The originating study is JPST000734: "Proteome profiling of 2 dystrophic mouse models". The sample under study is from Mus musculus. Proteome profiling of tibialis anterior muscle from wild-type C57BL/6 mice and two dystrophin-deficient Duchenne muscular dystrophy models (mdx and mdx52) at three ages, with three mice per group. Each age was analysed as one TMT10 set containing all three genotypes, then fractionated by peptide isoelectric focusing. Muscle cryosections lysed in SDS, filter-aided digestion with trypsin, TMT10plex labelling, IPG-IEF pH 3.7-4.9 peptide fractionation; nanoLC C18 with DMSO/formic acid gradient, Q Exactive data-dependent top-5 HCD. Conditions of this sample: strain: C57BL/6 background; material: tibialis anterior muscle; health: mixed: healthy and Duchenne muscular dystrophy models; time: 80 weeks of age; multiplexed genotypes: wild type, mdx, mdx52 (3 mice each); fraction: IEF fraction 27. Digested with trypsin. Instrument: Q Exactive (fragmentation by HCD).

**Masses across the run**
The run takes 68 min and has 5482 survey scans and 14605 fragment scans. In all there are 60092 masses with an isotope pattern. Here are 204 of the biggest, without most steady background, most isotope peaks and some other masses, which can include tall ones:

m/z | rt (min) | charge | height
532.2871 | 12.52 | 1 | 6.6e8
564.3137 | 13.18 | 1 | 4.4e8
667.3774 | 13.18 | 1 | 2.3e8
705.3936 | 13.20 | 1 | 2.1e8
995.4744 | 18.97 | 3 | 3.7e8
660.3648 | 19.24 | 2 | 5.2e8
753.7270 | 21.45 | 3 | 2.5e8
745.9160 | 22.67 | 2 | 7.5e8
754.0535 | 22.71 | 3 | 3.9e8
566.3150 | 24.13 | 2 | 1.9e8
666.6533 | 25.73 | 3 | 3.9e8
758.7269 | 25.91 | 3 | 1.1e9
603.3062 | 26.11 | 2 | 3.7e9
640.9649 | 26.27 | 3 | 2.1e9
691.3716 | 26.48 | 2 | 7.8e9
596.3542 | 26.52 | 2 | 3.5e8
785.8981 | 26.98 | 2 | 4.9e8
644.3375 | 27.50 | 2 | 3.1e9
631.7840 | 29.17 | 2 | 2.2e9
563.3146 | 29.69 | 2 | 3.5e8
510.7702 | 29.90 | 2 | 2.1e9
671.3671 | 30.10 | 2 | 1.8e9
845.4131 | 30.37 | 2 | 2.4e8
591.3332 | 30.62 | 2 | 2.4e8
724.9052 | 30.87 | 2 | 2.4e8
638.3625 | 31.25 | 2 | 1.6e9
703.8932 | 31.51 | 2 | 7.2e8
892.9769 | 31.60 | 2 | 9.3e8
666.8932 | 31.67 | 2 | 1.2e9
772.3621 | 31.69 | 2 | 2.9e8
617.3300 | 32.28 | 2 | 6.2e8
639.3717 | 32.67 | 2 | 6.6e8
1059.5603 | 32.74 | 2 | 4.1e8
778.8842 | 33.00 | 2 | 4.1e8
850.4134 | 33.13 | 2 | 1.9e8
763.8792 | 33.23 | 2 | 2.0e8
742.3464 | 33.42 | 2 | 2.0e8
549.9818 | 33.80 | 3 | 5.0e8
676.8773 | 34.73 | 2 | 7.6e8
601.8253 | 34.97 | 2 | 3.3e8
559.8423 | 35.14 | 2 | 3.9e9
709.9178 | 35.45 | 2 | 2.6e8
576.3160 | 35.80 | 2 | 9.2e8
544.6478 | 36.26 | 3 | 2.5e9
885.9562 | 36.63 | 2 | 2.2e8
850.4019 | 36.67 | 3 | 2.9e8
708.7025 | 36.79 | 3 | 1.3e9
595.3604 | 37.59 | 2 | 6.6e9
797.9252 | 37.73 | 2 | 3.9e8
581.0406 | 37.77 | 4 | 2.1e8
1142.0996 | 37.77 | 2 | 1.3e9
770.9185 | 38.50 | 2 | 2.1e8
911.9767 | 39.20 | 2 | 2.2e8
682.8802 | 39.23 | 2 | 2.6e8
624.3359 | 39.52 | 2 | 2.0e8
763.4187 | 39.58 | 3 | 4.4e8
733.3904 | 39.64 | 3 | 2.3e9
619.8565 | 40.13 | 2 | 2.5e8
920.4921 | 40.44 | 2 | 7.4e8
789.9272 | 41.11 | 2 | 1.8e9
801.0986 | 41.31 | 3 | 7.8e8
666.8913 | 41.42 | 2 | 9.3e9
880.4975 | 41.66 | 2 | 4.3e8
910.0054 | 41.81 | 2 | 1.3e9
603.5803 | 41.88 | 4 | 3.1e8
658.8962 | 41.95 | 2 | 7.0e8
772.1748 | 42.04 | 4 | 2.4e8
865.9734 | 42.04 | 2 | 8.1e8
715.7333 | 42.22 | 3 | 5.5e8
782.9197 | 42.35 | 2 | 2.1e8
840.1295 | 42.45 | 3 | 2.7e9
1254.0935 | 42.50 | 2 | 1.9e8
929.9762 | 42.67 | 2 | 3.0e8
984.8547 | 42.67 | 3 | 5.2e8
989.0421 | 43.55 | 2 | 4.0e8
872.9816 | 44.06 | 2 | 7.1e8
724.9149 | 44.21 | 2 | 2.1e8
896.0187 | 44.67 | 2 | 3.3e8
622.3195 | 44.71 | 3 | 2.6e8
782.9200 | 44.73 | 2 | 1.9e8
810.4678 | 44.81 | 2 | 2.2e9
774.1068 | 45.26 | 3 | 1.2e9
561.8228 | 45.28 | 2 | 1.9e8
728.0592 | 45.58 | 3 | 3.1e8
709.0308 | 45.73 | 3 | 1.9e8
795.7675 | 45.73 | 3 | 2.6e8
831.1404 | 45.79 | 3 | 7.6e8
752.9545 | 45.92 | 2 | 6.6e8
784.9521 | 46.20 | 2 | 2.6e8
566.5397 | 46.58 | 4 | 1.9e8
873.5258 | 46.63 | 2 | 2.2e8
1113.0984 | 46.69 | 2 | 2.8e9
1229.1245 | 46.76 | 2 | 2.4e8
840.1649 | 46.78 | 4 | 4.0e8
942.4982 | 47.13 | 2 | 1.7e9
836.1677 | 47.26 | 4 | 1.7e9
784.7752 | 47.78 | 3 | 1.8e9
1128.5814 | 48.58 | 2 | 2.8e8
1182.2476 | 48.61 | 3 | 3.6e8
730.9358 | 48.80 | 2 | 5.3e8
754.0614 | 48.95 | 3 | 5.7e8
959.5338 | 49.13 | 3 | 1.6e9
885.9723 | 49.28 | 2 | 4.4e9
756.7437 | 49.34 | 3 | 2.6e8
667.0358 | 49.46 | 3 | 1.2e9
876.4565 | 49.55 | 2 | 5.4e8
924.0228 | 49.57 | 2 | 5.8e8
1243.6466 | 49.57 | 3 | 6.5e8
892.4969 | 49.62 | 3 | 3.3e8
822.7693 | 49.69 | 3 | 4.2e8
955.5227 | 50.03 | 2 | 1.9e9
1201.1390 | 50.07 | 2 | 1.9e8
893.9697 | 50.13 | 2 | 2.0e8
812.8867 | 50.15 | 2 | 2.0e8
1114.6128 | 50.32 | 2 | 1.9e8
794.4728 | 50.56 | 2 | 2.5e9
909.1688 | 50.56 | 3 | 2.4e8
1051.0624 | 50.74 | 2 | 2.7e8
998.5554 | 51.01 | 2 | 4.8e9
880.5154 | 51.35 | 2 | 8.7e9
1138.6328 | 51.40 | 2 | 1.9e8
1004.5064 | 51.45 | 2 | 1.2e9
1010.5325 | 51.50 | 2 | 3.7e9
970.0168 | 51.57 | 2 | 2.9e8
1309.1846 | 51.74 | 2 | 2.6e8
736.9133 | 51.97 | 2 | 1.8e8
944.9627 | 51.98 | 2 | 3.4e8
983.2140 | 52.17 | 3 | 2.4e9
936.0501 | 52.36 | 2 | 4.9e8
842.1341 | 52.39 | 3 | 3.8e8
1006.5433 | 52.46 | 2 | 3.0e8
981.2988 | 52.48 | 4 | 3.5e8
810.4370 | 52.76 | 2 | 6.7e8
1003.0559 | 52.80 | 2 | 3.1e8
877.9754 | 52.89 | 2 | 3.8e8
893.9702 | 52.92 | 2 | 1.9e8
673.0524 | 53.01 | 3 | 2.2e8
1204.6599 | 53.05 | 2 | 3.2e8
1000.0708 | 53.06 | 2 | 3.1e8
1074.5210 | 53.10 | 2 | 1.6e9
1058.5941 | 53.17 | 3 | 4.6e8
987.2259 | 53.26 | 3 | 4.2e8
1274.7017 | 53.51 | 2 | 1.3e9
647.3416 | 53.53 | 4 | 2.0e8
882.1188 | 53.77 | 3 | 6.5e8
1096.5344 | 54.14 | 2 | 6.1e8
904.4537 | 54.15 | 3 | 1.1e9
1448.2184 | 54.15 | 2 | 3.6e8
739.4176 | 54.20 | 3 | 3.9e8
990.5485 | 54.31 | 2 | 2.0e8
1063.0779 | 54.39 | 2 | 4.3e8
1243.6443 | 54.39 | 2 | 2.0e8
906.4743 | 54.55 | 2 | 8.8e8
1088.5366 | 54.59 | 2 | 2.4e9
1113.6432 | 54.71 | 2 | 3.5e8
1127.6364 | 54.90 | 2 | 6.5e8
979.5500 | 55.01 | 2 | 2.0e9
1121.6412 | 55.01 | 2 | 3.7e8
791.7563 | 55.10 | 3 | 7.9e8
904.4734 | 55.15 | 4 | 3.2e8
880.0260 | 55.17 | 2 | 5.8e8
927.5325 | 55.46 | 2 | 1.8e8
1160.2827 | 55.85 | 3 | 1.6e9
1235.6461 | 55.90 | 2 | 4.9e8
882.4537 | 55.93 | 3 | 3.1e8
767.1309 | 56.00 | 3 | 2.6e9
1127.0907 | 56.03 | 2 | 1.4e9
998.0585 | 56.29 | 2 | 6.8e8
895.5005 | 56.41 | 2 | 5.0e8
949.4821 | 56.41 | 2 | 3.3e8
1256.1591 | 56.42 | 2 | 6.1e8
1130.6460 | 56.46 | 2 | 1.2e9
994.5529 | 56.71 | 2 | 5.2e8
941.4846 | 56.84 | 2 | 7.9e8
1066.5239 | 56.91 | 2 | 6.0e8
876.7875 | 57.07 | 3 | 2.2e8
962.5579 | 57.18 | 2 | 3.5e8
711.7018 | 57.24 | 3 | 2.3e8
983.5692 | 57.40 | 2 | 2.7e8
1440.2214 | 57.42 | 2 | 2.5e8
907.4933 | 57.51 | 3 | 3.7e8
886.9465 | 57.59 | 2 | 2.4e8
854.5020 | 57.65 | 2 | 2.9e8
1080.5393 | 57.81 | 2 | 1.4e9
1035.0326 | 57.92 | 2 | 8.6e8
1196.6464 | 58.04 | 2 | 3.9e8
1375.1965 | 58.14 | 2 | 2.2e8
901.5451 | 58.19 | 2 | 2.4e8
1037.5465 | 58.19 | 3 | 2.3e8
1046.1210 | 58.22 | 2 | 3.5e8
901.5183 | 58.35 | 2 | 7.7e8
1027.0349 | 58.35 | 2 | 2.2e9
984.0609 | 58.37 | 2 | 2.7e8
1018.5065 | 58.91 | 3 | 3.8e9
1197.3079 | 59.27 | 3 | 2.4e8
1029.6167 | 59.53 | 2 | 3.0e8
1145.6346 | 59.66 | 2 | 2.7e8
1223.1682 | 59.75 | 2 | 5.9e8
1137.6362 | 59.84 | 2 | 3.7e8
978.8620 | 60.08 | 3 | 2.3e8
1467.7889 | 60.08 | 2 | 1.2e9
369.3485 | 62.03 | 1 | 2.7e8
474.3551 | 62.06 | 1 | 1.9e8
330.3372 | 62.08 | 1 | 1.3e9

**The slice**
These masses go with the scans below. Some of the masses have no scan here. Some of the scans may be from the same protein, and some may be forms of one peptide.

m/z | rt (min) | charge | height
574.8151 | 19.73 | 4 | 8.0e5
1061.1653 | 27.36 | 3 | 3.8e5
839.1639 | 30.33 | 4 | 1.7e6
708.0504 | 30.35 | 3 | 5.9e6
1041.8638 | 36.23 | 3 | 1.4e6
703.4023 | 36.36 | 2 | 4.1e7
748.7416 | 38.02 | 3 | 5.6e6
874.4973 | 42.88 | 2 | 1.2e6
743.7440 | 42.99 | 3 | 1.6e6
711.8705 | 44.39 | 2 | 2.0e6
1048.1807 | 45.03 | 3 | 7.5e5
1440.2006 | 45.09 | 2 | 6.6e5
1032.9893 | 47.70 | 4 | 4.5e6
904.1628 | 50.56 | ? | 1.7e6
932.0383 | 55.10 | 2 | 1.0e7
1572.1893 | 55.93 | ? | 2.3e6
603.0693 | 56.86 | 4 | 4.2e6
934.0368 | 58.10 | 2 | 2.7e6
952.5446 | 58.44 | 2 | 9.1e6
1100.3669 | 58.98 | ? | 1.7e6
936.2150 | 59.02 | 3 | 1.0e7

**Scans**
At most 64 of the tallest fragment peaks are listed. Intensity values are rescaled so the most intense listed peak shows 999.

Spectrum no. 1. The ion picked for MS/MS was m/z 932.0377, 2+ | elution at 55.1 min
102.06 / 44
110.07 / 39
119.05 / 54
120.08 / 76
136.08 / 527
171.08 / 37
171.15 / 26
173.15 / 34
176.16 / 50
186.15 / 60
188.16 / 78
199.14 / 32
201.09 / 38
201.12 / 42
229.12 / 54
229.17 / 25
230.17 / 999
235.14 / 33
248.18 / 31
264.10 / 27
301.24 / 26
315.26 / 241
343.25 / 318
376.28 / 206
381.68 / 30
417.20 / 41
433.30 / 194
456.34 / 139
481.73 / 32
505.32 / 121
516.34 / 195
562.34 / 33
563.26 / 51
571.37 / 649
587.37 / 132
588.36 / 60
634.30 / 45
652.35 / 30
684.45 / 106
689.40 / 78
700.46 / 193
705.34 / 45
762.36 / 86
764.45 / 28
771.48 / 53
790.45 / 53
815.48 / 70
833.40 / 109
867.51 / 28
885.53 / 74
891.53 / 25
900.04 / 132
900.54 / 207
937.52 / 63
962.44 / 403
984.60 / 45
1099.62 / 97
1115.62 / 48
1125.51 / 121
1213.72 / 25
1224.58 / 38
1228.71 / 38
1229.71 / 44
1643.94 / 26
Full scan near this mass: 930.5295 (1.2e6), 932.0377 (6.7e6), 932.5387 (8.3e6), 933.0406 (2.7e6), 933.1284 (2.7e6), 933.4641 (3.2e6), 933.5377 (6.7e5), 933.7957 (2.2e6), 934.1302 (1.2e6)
Explained peaks: 230.17 -> tag ion, 315.26 -> a(1)+, 343.25 -> b(1)+, 376.28 -> y(1)+, 433.30 -> y(2)+, 456.34 -> b(2)+, 516.34 -> y(3)-CH4SO+, 571.37 -> b(3)+, 587.37 -> y(4)-CH4SO+, 684.45 -> b(4)+, 700.46 -> y(5)-CH4SO+, 764.45 -> y(5)+, 771.48 -> b(5)+, 815.48 -> y(6)-CH4SO+, 867.51 -> b(6)-H2O+, 885.53 -> b(6)+, 900.04 -> precursor-CH4SO++, 900.54 -> precursor-CH4SO++ isotope, 984.60 -> b(7)+, 1099.62 -> b(8)+, 1115.62 -> y(9)-CH4SO+, 1228.71 -> y(10)-CH4SO+, 1229.71 -> y(10)-CH4SO+ isotope
Sequence: (+229.16)-ILDISNVDLAM(+15.99)GK(+229.16) (confidence 0.99)
Protein: Mitochondrial import inner membrane translocase subunit TIM44 (Timm44, O35857)

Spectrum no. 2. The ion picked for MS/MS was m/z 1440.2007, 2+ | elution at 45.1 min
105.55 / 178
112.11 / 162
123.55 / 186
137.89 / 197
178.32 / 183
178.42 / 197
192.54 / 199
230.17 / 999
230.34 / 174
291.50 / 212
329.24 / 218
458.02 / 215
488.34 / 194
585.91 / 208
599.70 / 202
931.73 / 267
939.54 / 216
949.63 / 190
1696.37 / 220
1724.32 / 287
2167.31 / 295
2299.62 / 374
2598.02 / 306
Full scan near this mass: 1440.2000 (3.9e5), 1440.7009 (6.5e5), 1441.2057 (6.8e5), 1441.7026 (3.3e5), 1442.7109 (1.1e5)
Explained peaks: none made
Sequence: none found

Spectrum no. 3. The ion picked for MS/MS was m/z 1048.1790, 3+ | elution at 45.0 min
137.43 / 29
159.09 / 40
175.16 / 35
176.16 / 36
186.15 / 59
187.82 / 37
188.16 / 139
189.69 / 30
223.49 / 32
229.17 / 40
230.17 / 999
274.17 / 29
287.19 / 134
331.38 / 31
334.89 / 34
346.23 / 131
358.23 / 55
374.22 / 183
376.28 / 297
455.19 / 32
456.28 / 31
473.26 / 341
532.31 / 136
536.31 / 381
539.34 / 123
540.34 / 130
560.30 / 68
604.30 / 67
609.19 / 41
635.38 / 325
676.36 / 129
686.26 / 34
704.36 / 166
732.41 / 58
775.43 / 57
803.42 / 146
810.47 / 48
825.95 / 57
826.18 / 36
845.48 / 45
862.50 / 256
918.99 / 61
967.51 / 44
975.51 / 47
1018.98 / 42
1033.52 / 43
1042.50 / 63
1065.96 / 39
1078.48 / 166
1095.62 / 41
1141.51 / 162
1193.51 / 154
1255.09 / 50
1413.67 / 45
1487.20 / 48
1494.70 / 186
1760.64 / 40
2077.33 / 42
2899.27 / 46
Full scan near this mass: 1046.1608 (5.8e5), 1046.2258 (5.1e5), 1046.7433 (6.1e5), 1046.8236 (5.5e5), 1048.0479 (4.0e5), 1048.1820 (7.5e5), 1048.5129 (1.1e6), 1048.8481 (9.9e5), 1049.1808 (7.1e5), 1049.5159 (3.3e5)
Explained peaks: 159.09 -> W immonium, 230.17 -> tag ion, 287.19 -> b(1)+, 346.23 -> a(2)+, 374.22 -> b(2)+, 376.28 -> y(1)+, 532.31 -> a(3)+, 536.31 -> y(2)+, 560.30 -> b(3)+, 635.38 -> y(3)+, 676.36 -> a(5)+, 704.36 -> b(5)+, 732.41 -> y(8)++, 775.43 -> a(6)+, 803.42 -> b(6)+, 845.48 -> y(5)-NH3+, 862.50 -> y(5)+, 975.51 -> y(12)++, 1018.98 -> b(14)++, 1042.50 -> precursor-NH3+++, 1078.48 -> b(8)+, 1193.51 -> b(9)+, 1255.09 -> y(17)-NH3++
Sequence: (+229.16)-GSWGSVC(+57.02)DDNWGEK(+229.16)EDQVVC(+57.02)K(+229.16) (confidence 0.99)
Protein: CD5 antigen-like (Cd5l, Q9QWK4)

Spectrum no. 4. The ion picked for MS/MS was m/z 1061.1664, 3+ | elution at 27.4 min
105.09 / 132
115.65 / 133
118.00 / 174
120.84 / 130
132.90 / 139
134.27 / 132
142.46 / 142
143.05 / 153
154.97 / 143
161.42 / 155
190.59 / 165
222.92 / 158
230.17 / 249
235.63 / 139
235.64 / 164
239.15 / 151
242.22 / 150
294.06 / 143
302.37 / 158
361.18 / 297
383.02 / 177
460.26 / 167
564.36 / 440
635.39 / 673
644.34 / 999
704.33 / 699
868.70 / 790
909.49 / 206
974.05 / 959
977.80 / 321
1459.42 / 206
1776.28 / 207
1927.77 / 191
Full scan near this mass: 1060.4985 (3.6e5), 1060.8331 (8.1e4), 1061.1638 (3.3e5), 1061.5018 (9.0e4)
Explained peaks: 230.17 -> tag ion, 460.26 -> b(2)+, 564.36 -> y(3)+, 635.39 -> y(4)+, 704.33 -> b(4)+
Sequence: (+229.16)-ETEDVDSGGGTQ(+0.98)RGWQEGQC(+57.02)HASTK(+229.16) at M+2 (confidence 0.20); or (+229.16)-ETEDVDSGGGTQRGWQ(+0.98)EGQC(+57.02)HASTK(+229.16) at M+2 (confidence 0.20); or (+229.16)-ETEDVDSGGGTQRGWQEGQ(+0.98)C(+57.02)HASTK(+229.16) at M+2 (confidence 0.15); or something unlisted (confidence 0.45)
Protein: Isoform 3 of Titin (Ttn, A2ASS6-3), if the peptide is right

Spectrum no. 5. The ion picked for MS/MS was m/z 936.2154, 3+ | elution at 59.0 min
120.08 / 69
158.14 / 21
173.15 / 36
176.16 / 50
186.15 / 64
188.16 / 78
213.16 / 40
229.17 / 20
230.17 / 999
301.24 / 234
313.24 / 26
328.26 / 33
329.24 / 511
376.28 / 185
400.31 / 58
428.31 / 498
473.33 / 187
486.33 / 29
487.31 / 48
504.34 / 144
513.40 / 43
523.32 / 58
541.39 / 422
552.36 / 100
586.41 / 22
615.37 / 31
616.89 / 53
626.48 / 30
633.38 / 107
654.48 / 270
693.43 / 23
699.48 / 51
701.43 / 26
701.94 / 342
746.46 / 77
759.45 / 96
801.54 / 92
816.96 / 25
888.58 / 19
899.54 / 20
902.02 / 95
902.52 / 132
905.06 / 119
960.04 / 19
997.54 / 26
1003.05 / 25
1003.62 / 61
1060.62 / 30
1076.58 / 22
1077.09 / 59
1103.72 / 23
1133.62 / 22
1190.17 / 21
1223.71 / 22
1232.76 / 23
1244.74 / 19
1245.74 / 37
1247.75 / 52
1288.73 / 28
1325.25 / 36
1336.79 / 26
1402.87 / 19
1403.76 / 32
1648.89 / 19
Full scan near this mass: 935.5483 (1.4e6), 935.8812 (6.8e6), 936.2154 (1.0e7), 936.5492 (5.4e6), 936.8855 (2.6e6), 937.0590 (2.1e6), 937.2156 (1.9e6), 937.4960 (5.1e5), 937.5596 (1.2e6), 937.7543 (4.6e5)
Explained peaks: 120.08 -> F immonium, 213.16 -> VL internal, 230.17 -> tag ion, 301.24 -> a(1)+, 329.24 -> b(1)+, 376.28 -> y(1)+, 400.31 -> a(2)+, 428.31 -> b(2)+, 486.33 -> y(2)-H2O+, 487.31 -> y(2)-NH3+, 504.34 -> y(2)+, 513.40 -> a(3)+, 541.39 -> b(3)+, 552.36 -> y(5)++, 615.37 -> y(3)-H2O+, 616.89 -> y(6)++, 626.48 -> a(4)+, 633.38 -> y(3)+, 654.48 -> b(4)+, 701.94 -> y(8)++, 746.46 -> y(4)+, 759.45 -> y(9)++, 801.54 -> b(5)+, 816.96 -> y(10)++, 888.58 -> b(6)+, 902.02 -> y(12)++, 902.52 -> y(12)++ isotope, 1003.05 -> y(14)++, 1060.62 -> b(8)+, 1076.58 -> y(15)++, 1077.09 -> y(15)++ isotope, 1103.72 -> y(5)+, 1232.76 -> y(6)+, 1288.73 -> b(10)+, 1402.87 -> y(8)+, 1403.76 -> b(11)+
Sequence: (+229.16)-VVLLFSDGLDDGIEK(+229.16)LEQK(+229.16) at M+1 (confidence 0.99)
Protein: Collagen alpha-6(VI) chain (Col6a6, Q8C6K9)

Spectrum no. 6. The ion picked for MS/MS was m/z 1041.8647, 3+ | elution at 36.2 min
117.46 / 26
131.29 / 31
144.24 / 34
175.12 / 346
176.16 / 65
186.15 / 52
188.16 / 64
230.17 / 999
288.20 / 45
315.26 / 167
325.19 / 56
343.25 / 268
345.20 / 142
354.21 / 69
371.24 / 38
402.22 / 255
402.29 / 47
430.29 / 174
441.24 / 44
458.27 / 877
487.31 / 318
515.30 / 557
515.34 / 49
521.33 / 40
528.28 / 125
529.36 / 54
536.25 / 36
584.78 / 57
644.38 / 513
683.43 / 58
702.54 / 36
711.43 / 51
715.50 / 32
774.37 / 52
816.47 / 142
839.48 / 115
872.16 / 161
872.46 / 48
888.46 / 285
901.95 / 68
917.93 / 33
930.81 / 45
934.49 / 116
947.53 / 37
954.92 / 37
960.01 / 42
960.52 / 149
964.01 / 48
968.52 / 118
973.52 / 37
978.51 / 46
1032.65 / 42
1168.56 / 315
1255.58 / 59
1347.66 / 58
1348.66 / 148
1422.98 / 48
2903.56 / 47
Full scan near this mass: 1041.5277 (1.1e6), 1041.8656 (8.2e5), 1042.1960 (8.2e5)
Explained peaks: 175.12 -> y(1)+, 230.17 -> tag ion, 315.26 -> a(1)+, 343.25 -> b(1)+, 354.21 -> y(3)-NH3+, 371.24 -> y(3)+, 402.29 -> a(2)+, 430.29 -> b(2)+, 441.24 -> y(4)-NH3+, 458.27 -> y(4)+, 521.33 -> YK(+229.16) internal, 529.36 -> b(3)+, 536.25 -> y(10)++, 584.78 -> y(11)++, 644.38 -> b(4)+, 774.37 -> y(7)+, 872.46 -> b(6)+, 888.46 -> y(14)++, 934.49 -> b(13)++, 973.52 -> b(7)+, 1168.56 -> y(11)+, 1255.58 -> y(12)+, 1347.66 -> b(11)+, 1348.66 -> b(11)+ isotope
Sequence: (+229.16)-LSVDNNTSATDYK(+229.16)SPPAENSDSPVR at M+1 (confidence 0.99)
Protein: Supervillin (Svil, Q8K4L3)

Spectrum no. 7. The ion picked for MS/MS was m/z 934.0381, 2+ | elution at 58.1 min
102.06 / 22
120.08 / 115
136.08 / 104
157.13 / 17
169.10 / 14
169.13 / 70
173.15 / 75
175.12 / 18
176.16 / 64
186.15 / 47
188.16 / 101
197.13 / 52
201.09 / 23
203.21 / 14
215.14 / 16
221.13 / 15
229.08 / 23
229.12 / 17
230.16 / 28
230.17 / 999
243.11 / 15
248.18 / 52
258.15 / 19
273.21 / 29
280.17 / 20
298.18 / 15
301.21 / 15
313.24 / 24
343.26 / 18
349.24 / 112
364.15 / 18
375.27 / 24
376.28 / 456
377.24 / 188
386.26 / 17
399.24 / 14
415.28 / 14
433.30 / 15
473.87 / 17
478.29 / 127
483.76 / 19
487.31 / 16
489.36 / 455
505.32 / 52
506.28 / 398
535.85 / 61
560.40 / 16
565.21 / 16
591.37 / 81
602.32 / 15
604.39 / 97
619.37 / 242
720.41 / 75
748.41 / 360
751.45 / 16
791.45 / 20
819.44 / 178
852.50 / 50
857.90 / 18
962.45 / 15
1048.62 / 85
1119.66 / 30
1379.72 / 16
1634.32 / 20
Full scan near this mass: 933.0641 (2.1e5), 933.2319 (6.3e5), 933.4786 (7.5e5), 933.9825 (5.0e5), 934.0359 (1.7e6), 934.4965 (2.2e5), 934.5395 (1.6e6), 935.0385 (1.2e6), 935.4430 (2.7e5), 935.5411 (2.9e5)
Explained peaks: 102.06 -> E immonium, 120.08 -> F immonium, 169.10 -> AP internal, 169.13 -> PV-CO internal, 197.13 -> PV internal, 201.09 -> EA internal, 229.12 -> DL internal, 230.17 -> tag ion, 280.17 -> PVT-H2O internal, 298.18 -> PVT internal, 349.24 -> a(1)+, 364.15 -> TFD internal, 376.28 -> y(1)+, 377.24 -> b(1)+, 478.29 -> a(2)+, 489.36 -> y(2)+, 506.28 -> b(2)+, 591.37 -> a(3)+, 604.39 -> y(3)+, 619.37 -> b(3)+, 720.41 -> a(4)+, 748.41 -> b(4)+, 751.45 -> y(4)+, 791.45 -> a(5)+, 819.44 -> b(5)+, 852.50 -> y(5)+, 1048.62 -> y(7)+, 1119.66 -> y(8)+
Sequence: (+229.16)-FELEAPVTFDLK(+229.16) (confidence 0.99)
Protein: Isoform 3 of Titin (Ttn, A2ASS6-3)

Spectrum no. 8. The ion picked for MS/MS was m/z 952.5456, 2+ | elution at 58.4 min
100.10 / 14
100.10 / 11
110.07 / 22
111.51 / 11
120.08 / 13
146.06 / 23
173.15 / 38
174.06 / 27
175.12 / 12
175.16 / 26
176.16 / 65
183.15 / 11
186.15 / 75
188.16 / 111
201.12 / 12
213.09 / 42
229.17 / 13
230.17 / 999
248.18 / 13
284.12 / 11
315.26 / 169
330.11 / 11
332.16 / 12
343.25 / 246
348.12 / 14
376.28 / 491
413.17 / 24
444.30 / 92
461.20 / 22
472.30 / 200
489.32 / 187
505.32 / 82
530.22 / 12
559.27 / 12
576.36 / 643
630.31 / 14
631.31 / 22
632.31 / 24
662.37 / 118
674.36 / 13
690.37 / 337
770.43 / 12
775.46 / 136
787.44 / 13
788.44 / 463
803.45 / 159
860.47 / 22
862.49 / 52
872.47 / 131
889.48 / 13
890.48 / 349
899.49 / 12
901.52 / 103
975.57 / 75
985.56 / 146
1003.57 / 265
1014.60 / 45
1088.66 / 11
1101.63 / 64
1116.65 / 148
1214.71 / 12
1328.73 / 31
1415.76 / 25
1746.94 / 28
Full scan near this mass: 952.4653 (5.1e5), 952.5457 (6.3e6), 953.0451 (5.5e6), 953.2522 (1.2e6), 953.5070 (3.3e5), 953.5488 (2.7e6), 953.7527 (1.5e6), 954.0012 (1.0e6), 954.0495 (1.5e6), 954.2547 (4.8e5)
Explained peaks: 201.12 -> LS internal, 213.09 -> PD internal, 230.17 -> tag ion, 284.12 -> PDA internal, 315.26 -> a(1)+, 330.11 -> EW(+31.99)-H2O internal, 332.16 -> W(+31.99)L internal, 343.25 -> b(1)+, 348.12 -> EW(+31.99) internal, 376.28 -> y(1)+, 413.17 -> PDAE internal, 444.30 -> a(2)+, 461.20 -> EW(+31.99)L internal, 472.30 -> b(2)+, 505.32 -> y(2)+, 576.36 -> y(3)+, 662.37 -> a(3)+, 674.36 -> y(4)-NH3+, 690.37 -> b(3)+, 770.43 -> y(5)-H2O+, 775.46 -> a(4)+, 788.44 -> y(5)+, 803.45 -> b(4)+, 862.49 -> a(5)+, 872.47 -> b(5)-H2O+, 890.48 -> b(5)+, 901.52 -> y(6)+, 975.57 -> a(6)+, 985.56 -> b(6)-H2O+, 1003.57 -> b(6)+, 1014.60 -> y(7)+, 1088.66 -> a(7)+, 1101.63 -> y(8)+, 1116.65 -> b(7)+, 1214.71 -> y(9)+, 1328.73 -> b(9)+, 1415.76 -> y(10)-NH3+
Sequence: (+229.16)-LEW(+31.99)LSLLPDAEK(+229.16) (confidence 0.90)
Protein: Extended synaptotagmin-1 (Esyt1, Q3U7R1)

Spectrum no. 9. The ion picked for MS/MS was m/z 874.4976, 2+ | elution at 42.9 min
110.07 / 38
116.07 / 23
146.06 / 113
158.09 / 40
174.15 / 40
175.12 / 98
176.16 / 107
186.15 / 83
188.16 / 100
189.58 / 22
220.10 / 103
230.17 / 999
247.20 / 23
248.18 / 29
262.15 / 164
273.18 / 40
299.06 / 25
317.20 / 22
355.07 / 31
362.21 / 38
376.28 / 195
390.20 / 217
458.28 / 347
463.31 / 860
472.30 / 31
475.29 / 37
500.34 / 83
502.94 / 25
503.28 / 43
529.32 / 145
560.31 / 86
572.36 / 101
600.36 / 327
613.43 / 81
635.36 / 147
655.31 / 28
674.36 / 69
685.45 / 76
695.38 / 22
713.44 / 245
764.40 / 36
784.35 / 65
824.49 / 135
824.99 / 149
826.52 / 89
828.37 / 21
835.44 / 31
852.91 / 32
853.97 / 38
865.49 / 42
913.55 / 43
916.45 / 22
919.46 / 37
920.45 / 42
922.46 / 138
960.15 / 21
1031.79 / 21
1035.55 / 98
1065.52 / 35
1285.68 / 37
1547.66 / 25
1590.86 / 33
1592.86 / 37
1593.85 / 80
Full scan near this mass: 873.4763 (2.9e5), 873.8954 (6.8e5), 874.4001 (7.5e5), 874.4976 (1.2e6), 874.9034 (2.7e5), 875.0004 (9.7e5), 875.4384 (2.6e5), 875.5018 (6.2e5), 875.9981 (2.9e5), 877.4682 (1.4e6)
Explained peaks: 230.17 -> tag ion, 376.28 -> y(1)+, 458.28 -> b(1)+, 463.31 -> y(2)+, 529.32 -> b(2)+, 572.36 -> a(3)+, 600.36 -> b(3)+, 635.36 -> y(4)+, 685.45 -> a(4)+, 713.44 -> b(4)+, 764.40 -> y(5)+, 826.52 -> b(5)+, 835.44 -> y(6)+, 865.49 -> precursor-H2O++, 913.55 -> b(6)+, 922.46 -> y(7)+, 1035.55 -> y(8)+, 1285.68 -> b(10)+
Sequence: (+229.16)-K(+100.02)AAIISAEGDSK(+229.16) (confidence 0.90)
Protein: Prohibitin 1 (Phb1, P67778)

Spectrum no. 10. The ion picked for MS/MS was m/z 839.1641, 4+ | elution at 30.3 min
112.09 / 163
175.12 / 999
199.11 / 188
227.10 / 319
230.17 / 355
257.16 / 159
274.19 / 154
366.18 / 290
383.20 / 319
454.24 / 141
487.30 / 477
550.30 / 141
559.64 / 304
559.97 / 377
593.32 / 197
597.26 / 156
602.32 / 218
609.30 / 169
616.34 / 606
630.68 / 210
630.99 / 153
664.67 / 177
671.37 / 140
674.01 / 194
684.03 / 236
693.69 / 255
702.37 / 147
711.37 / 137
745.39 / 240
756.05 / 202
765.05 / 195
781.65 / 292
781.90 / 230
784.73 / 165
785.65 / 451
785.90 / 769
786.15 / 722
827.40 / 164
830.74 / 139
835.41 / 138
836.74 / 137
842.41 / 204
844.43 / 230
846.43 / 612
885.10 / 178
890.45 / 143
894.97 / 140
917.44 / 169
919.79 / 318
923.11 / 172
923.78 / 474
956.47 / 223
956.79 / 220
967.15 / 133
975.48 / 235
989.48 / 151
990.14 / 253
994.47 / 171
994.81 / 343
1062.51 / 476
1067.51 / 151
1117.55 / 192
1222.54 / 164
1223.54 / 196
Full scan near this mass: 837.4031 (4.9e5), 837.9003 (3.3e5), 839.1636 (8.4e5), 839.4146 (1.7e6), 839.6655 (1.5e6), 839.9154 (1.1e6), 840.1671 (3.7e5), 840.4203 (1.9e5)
Explained peaks: 112.09 -> R-NH3 immonium, 175.12 -> y(1)+, 230.17 -> tag ion, 257.16 -> y(2)-NH3+, 274.19 -> y(2)+, 383.20 -> PER internal, 454.24 -> RPEA internal, 487.30 -> y(4)+, 597.26 -> b(5)+, 609.30 -> PERPE internal, 616.34 -> y(5)+, 630.99 -> b(15)+++, 711.37 -> b(17)+++, 745.39 -> y(6)+, 785.65 -> y(25)++++, 785.90 -> y(25)++++ isotope, 786.15 -> y(25)++++ 2nd isotope, 836.74 -> b(20)+++, 844.43 -> y(20)+++, 846.43 -> y(7)+, 919.79 -> y(22)+++, 975.48 -> y(8)+, 994.47 -> b(24)+++, 1062.51 -> y(9)+, 1222.54 -> y(10)+, 1223.54 -> y(10)+ isotope
Sequence: (+42.01)-GDPERPEAARPEK(+229.16)GEQLC(+57.02)SETEENVVR (confidence 0.99)
Protein: Ribonucleoside-diphosphate reductase subunit M2 B (Rrm2b, Q6PEE3)

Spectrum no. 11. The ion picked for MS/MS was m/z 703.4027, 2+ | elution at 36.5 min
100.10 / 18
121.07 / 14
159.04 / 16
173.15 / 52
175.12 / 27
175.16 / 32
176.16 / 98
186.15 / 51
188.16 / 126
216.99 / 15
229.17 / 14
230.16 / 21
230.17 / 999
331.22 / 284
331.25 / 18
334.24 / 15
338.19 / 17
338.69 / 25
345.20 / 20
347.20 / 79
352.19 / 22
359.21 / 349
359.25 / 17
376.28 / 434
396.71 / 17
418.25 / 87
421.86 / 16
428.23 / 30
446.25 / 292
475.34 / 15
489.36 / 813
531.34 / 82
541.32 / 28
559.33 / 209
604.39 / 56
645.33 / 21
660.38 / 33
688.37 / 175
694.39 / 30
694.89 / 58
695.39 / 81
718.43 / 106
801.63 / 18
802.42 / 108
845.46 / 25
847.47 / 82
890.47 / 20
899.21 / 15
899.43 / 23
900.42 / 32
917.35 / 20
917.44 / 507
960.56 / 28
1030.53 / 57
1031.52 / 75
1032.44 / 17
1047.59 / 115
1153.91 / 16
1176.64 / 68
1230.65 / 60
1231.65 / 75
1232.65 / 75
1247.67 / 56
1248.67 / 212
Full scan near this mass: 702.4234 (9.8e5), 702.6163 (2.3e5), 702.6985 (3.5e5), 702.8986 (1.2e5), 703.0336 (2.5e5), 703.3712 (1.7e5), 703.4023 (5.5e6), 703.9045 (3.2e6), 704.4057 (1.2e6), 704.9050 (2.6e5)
Explained peaks: 230.17 -> tag ion, 331.22 -> a(1)+, 359.21 -> b(1)+, 359.25 -> y(1)-NH3+, 376.28 -> y(1)+, 418.25 -> a(2)+, 428.23 -> b(2)-H2O+, 446.25 -> b(2)+, 489.36 -> y(2)+, 531.34 -> a(3)+, 541.32 -> b(3)-H2O+, 559.33 -> b(3)+, 604.39 -> y(3)+, 660.38 -> a(4)+, 688.37 -> b(4)+, 694.39 -> precursor-H2O++, 694.89 -> precursor-NH3++, 695.39 -> precursor-NH3++ isotope, 718.43 -> y(4)+, 802.42 -> b(5)+, 847.47 -> y(5)+, 899.43 -> b(6)-H2O+, 900.42 -> b(6)-NH3+, 917.44 -> b(6)+, 960.56 -> y(6)+, 1030.53 -> b(7)+, 1047.59 -> y(7)+
Sequence: (+229.16)-ESLENDLK(+229.16) (confidence 0.99)
Protein: Programmed cell death 6-interacting protein (Pdcd6ip, Q9WU78)

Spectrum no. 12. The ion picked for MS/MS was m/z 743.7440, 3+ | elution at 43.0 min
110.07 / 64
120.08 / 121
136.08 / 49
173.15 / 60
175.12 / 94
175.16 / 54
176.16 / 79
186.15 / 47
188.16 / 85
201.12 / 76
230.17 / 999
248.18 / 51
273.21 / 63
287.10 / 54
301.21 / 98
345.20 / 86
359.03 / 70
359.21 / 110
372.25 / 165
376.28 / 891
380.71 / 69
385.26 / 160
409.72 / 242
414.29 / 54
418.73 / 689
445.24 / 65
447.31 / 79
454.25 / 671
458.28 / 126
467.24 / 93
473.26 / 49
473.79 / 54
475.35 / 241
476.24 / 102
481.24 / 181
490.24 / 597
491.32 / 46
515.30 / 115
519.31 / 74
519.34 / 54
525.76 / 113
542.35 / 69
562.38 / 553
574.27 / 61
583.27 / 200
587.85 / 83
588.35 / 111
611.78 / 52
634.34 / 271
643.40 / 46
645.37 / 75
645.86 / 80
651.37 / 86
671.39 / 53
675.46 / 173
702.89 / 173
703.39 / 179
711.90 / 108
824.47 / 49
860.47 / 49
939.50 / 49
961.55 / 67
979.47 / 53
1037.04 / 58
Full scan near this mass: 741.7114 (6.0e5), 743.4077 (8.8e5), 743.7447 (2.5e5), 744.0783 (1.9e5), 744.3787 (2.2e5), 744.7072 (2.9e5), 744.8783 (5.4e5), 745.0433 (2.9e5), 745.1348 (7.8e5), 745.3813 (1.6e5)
Explained peaks: 120.08 -> F immonium, 230.17 -> tag ion, 359.21 -> b(1)+, 376.28 -> y(1)+, 447.31 -> y(2)+, 458.28 -> b(2)+, 473.79 -> b(4)++, 587.85 -> b(6)++, 588.35 -> b(6)++ isotope, 645.37 -> b(7)++, 645.86 -> b(7)++ isotope, 824.47 -> y(5)+, 939.50 -> y(6)+
Sequence: (+229.16)-EVMK(+229.16)LDDDETFAK(+229.16) at M+1 (confidence 0.99)
Protein: Supervillin (Svil, Q8K4L3)

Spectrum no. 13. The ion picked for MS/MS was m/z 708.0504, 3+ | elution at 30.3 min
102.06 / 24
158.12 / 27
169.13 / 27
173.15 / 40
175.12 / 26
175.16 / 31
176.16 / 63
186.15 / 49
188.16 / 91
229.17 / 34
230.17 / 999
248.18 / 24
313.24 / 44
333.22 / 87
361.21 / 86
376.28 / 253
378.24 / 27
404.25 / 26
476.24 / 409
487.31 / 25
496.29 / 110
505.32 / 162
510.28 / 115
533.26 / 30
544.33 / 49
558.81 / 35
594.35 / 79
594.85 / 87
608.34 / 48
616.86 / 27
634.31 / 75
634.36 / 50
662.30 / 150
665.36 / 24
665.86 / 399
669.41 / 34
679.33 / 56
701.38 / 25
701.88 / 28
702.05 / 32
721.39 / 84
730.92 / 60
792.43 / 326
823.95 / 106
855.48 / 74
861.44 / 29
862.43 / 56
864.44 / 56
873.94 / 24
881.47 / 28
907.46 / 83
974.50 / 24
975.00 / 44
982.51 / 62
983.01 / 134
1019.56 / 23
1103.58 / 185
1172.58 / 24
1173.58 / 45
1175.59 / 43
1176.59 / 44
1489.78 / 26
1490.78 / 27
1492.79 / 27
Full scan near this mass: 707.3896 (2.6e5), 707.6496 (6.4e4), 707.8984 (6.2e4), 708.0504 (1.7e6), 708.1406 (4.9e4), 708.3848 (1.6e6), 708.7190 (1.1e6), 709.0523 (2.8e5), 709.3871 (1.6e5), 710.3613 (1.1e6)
Explained peaks: 102.06 -> E immonium, 230.17 -> tag ion, 333.22 -> a(1)+, 361.21 -> b(1)+, 376.28 -> y(1)+, 476.24 -> b(2)+, 487.31 -> y(2)-H2O+, 505.32 -> y(2)+, 510.28 -> b(5)++, 533.26 -> b(3)+, 544.33 -> GEK(+229.16) internal, 558.81 -> b(6)++, 608.34 -> b(7)++, 634.31 -> a(4)+, 634.36 -> y(3)+, 662.30 -> b(4)+, 665.86 -> b(8)++, 669.41 -> K(+229.16)PVD internal, 701.38 -> b(9)++, 701.88 -> b(9)++ isotope, 702.05 -> precursor-H2O+++, 721.39 -> y(4)+, 730.92 -> y(9)++, 792.43 -> y(5)+, 823.95 -> y(11)++, 873.94 -> b(12)++, 881.47 -> y(12)++, 907.46 -> y(6)+, 1019.56 -> b(5)+, 1103.58 -> y(8)+
Sequence: (+229.16)-MDGEK(+229.16)PVDASEEK(+229.16) (confidence 0.99)
Protein: Threonine--tRNA ligase 1, cytoplasmic (Tars1, Q9D0R2)

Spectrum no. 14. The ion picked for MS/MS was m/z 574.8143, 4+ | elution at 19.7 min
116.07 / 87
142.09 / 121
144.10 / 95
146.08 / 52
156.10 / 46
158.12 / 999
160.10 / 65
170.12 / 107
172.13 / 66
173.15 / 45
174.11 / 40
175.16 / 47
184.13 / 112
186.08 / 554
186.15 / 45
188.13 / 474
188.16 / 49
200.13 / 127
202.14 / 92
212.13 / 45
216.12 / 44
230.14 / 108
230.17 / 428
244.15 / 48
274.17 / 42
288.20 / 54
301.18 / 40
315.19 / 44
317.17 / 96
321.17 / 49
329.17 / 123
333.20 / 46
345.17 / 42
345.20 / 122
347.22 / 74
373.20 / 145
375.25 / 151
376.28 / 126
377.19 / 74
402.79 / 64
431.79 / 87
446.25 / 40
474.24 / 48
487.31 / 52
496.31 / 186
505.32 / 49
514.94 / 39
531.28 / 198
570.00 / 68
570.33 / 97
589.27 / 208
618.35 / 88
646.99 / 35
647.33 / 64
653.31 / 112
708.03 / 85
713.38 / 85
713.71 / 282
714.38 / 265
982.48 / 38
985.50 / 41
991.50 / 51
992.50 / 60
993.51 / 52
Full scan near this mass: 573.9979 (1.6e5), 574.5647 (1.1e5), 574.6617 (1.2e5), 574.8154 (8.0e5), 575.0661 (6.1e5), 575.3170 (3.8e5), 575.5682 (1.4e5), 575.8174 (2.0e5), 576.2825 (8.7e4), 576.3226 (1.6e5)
Explained peaks: 230.17 -> tag ion, 244.15 -> y(2)-H2O++, 345.20 -> b(1)+, 376.28 -> y(1)+, 431.79 -> y(3)++, 446.25 -> a(2)+, 474.24 -> b(2)+, 487.31 -> y(2)-H2O+, 496.31 -> y(4)++, 505.32 -> y(2)+, 531.28 -> b(5)++, 570.00 -> y(8)+++, 570.33 -> y(8)+++ isotope, 589.27 -> b(3)+, 618.35 -> y(6)++, 653.31 -> b(7)++
Sequence: (+229.16)-DEDK(+229.16)DEDEK(+229.16)EK(+229.16) (confidence 0.98)
Protein: Ubiquitin-protein ligase E3A (Ube3a, O08759)

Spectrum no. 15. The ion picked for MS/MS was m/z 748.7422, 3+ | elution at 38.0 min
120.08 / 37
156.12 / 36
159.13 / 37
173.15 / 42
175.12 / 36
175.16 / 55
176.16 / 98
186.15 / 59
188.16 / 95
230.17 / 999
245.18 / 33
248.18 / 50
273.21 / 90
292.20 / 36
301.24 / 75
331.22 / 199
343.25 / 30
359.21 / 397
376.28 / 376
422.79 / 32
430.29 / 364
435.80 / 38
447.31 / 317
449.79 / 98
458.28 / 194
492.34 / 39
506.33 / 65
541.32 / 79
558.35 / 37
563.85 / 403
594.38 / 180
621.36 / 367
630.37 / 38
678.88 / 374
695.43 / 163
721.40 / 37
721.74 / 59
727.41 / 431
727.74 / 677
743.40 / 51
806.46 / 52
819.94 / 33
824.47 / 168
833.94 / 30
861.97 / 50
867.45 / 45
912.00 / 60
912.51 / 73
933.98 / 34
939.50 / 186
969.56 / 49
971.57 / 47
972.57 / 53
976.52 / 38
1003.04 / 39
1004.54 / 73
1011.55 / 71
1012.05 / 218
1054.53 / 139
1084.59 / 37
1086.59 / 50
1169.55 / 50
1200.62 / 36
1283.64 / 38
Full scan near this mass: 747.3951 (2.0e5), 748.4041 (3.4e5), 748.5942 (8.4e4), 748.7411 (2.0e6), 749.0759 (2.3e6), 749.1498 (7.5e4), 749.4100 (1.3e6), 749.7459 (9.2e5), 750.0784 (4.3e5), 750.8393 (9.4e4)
Explained peaks: 120.08 -> F immonium, 230.17 -> tag ion, 331.22 -> a(1)+, 359.21 -> b(1)+, 376.28 -> y(1)+, 430.29 -> a(2)+, 447.31 -> y(2)+, 458.28 -> b(2)+, 541.32 -> b(3)-CH4SO+, 594.38 -> y(3)+, 695.43 -> y(4)+, 727.41 -> precursor-CH4SO+++, 727.74 -> precursor-CH4SO+++ isotope, 806.46 -> y(5)-H2O+, 824.47 -> y(5)+, 939.50 -> y(6)+, 1054.53 -> y(7)+, 1169.55 -> y(8)+
Sequence: (+229.16)-EVM(+15.99)K(+229.16)LDDDETFAK(+229.16) (confidence 0.99)
Protein: Supervillin (Svil, Q8K4L3)

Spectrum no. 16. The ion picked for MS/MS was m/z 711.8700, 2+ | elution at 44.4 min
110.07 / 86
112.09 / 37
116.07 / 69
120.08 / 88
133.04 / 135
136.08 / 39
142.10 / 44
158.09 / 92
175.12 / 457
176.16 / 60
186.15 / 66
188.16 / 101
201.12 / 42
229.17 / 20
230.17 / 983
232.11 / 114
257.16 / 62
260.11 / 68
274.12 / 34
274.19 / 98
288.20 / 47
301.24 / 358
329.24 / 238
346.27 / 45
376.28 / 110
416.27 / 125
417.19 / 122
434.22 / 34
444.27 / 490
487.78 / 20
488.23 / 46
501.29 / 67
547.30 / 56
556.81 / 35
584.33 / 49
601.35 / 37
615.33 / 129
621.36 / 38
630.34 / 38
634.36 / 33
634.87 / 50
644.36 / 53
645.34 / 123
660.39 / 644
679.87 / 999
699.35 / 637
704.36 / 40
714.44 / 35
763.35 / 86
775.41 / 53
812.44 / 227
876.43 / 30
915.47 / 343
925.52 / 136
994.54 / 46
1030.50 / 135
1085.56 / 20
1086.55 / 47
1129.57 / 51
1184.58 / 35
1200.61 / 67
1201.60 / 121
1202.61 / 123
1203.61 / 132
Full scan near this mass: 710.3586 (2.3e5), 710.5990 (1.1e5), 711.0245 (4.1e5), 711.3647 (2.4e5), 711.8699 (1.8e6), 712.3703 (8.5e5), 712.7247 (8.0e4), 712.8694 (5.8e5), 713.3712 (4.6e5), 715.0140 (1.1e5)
Explained peaks: 112.09 -> R-NH3 immonium, 133.04 -> C(cam) immonium, 158.09 -> y(1)-NH3+, 175.12 -> y(1)+, 230.17 -> tag ion, 257.16 -> y(2)-NH3+, 274.19 -> y(2)+, 301.24 -> a(1)+, 329.24 -> b(1)+, 416.27 -> a(2)+, 417.19 -> y(3)-NH3+, 434.22 -> y(3)+, 444.27 -> b(2)+, 501.29 -> b(3)+, 547.30 -> y(4)+, 584.33 -> b(4)-CH4SO+, 660.39 -> y(5)+, 679.87 -> precursor-CH4SO++, 699.35 -> b(5)-CH4SO+, 763.35 -> b(5)+, 775.41 -> y(6)+, 812.44 -> b(6)-CH4SO+, 876.43 -> b(6)+, 915.47 -> y(8)-CH4SO+, 925.52 -> b(7)-CH4SO+, 1030.50 -> y(9)-CH4SO+, 1085.56 -> b(8)-CH4SO+
Sequence: (+229.16)-VDGM(+15.99)DILC(+57.02)VR (confidence 0.99)
Protein: Pyruvate dehydrogenase E1 component subunit alpha, somatic form, mitochondrial (Pdha1, P35486)

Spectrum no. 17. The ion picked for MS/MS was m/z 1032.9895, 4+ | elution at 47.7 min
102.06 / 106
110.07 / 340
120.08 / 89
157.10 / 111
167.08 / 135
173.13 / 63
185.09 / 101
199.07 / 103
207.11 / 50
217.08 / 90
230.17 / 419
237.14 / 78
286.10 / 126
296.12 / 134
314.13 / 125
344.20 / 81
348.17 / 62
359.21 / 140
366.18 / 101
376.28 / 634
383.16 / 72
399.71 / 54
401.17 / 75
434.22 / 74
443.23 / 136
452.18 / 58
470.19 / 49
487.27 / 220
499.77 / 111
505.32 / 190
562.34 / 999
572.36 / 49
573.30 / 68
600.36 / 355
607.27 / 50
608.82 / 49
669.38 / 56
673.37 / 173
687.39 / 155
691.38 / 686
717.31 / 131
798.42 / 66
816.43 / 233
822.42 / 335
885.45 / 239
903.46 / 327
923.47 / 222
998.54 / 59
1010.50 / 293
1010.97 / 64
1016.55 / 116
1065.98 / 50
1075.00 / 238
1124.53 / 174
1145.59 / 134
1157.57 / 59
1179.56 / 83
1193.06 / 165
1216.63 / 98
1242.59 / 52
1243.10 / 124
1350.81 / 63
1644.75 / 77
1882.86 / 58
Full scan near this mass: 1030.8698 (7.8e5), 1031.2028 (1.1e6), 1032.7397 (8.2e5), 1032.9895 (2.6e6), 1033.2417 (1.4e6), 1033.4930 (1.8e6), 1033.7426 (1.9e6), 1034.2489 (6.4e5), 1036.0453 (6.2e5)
Explained peaks: 102.06 -> E immonium, 110.07 -> H immonium, 120.08 -> F immonium, 157.10 -> PS-CO internal, 167.08 -> PS-H2O internal, 185.09 -> PS internal, 199.07 -> SE-H2O internal, 217.08 -> SE internal, 230.17 -> tag ion, 237.14 -> VH internal, 296.12 -> PSE-H2O internal, 314.13 -> PSE internal, 348.17 -> HEV-H2O internal, 359.21 -> b(1)+, 366.18 -> HEV internal, 376.28 -> y(1)+, 401.17 -> PSES internal, 487.27 -> b(2)+, 505.32 -> y(2)+, 562.34 -> y(3)+, 572.36 -> a(3)+, 600.36 -> b(3)+, 669.38 -> b(4)-H2O+, 673.37 -> y(4)-H2O+, 687.39 -> b(4)+, 691.38 -> y(4)+, 798.42 -> b(5)-H2O+, 816.43 -> b(5)+, 822.42 -> y(5)+, 885.45 -> b(6)-H2O+, 903.46 -> b(6)+, 923.47 -> y(6)+, 998.54 -> b(7)-H2O+, 1010.50 -> y(7)+, 1016.55 -> b(7)+, 1065.98 -> b(17)-H2O++, 1075.00 -> b(17)++, 1124.53 -> b(18)++, 1145.59 -> b(8)+, 1157.57 -> y(8)+, 1193.06 -> b(19)++, 1216.63 -> b(9)+, 1242.59 -> b(20)++, 1243.10 -> b(20)++ isotope, 1644.75 -> y(13)+
Sequence: (+229.16)-EQLSESIEASGEETYHEVHVPSESSFSTMEGEK(+229.16) at M+1 (confidence 0.99)
Protein: Isoform 3 of Titin (Ttn, A2ASS6-3)

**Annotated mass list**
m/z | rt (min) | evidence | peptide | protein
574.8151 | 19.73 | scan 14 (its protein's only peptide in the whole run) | (+229.16)-DEDK(+229.16)DEDEK(+229.16)EK(+229.16) | Ube3a (rests on one peptide)
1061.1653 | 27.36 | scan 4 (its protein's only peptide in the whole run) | (+229.16)-ETEDVDSGGGTQ(+0.98)RGWQEGQC(+57.02)HASTK(+229.16) at M+2 (only a guess) | Ttn, if the peptide is right (rests on one peptide)
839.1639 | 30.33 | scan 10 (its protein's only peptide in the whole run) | (+42.01)-GDPERPEAARPEK(+229.16)GEQLC(+57.02)SETEENVVR | Rrm2b (rests on one peptide)
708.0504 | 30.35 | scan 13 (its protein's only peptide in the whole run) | (+229.16)-MDGEK(+229.16)PVDASEEK(+229.16) | Tars1 (rests on one peptide)
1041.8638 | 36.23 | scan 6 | (+229.16)-LSVDNNTSATDYK(+229.16)SPPAENSDSPVR at M+1 | Svil
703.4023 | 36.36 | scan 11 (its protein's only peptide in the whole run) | (+229.16)-ESLENDLK(+229.16) | Pdcd6ip (rests on one peptide)
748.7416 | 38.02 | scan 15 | (+229.16)-EVM(+15.99)K(+229.16)LDDDETFAK(+229.16) | Svil
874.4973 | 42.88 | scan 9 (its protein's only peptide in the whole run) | (+229.16)-K(+100.02)AAIISAEGDSK(+229.16) | Phb1 (rests on one peptide)
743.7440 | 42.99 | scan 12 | (+229.16)-EVMK(+229.16)LDDDETFAK(+229.16) at M+1 | Svil
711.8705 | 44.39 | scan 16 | (+229.16)-VDGM(+15.99)DILC(+57.02)VR | Pdha1
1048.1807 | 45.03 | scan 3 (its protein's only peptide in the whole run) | (+229.16)-GSWGSVC(+57.02)DDNWGEK(+229.16)EDQVVC(+57.02)K(+229.16) | Cd5l (rests on one peptide)
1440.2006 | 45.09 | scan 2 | unlabelled | -
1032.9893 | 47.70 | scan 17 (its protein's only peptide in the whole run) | (+229.16)-EQLSESIEASGEETYHEVHVPSESSFSTMEGEK(+229.16) at M+1 | Ttn (rests on one peptide)
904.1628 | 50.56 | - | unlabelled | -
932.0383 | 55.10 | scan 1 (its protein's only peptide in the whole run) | (+229.16)-ILDISNVDLAM(+15.99)GK(+229.16) | Timm44 (rests on one peptide)
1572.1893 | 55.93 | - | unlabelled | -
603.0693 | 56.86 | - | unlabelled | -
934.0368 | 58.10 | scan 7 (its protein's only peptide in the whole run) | (+229.16)-FELEAPVTFDLK(+229.16) | Ttn (rests on one peptide)
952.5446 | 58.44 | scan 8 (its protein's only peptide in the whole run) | (+229.16)-LEW(+31.99)LSLLPDAEK(+229.16) | Esyt1 (rests on one peptide)
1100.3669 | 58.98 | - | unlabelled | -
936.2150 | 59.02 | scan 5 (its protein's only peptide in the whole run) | (+229.16)-VVLLFSDGLDDGIEK(+229.16)LEQK(+229.16) at M+1 | Col6a6 (rests on one peptide)

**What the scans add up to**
- Scans 6, 12 and 15: 2 peptides of Supervillin (Svil, Q8K4L3). These scans cover residues 856-880 and 1254-1266 of its 2170 residues.
- Scans 7 and 17: 2 peptides of Isoform 3 of Titin (Ttn, A2ASS6-3). These scans cover residues 4512-4523 and 4738-4770 of its 5508 residues. Scan 4 may belong here too.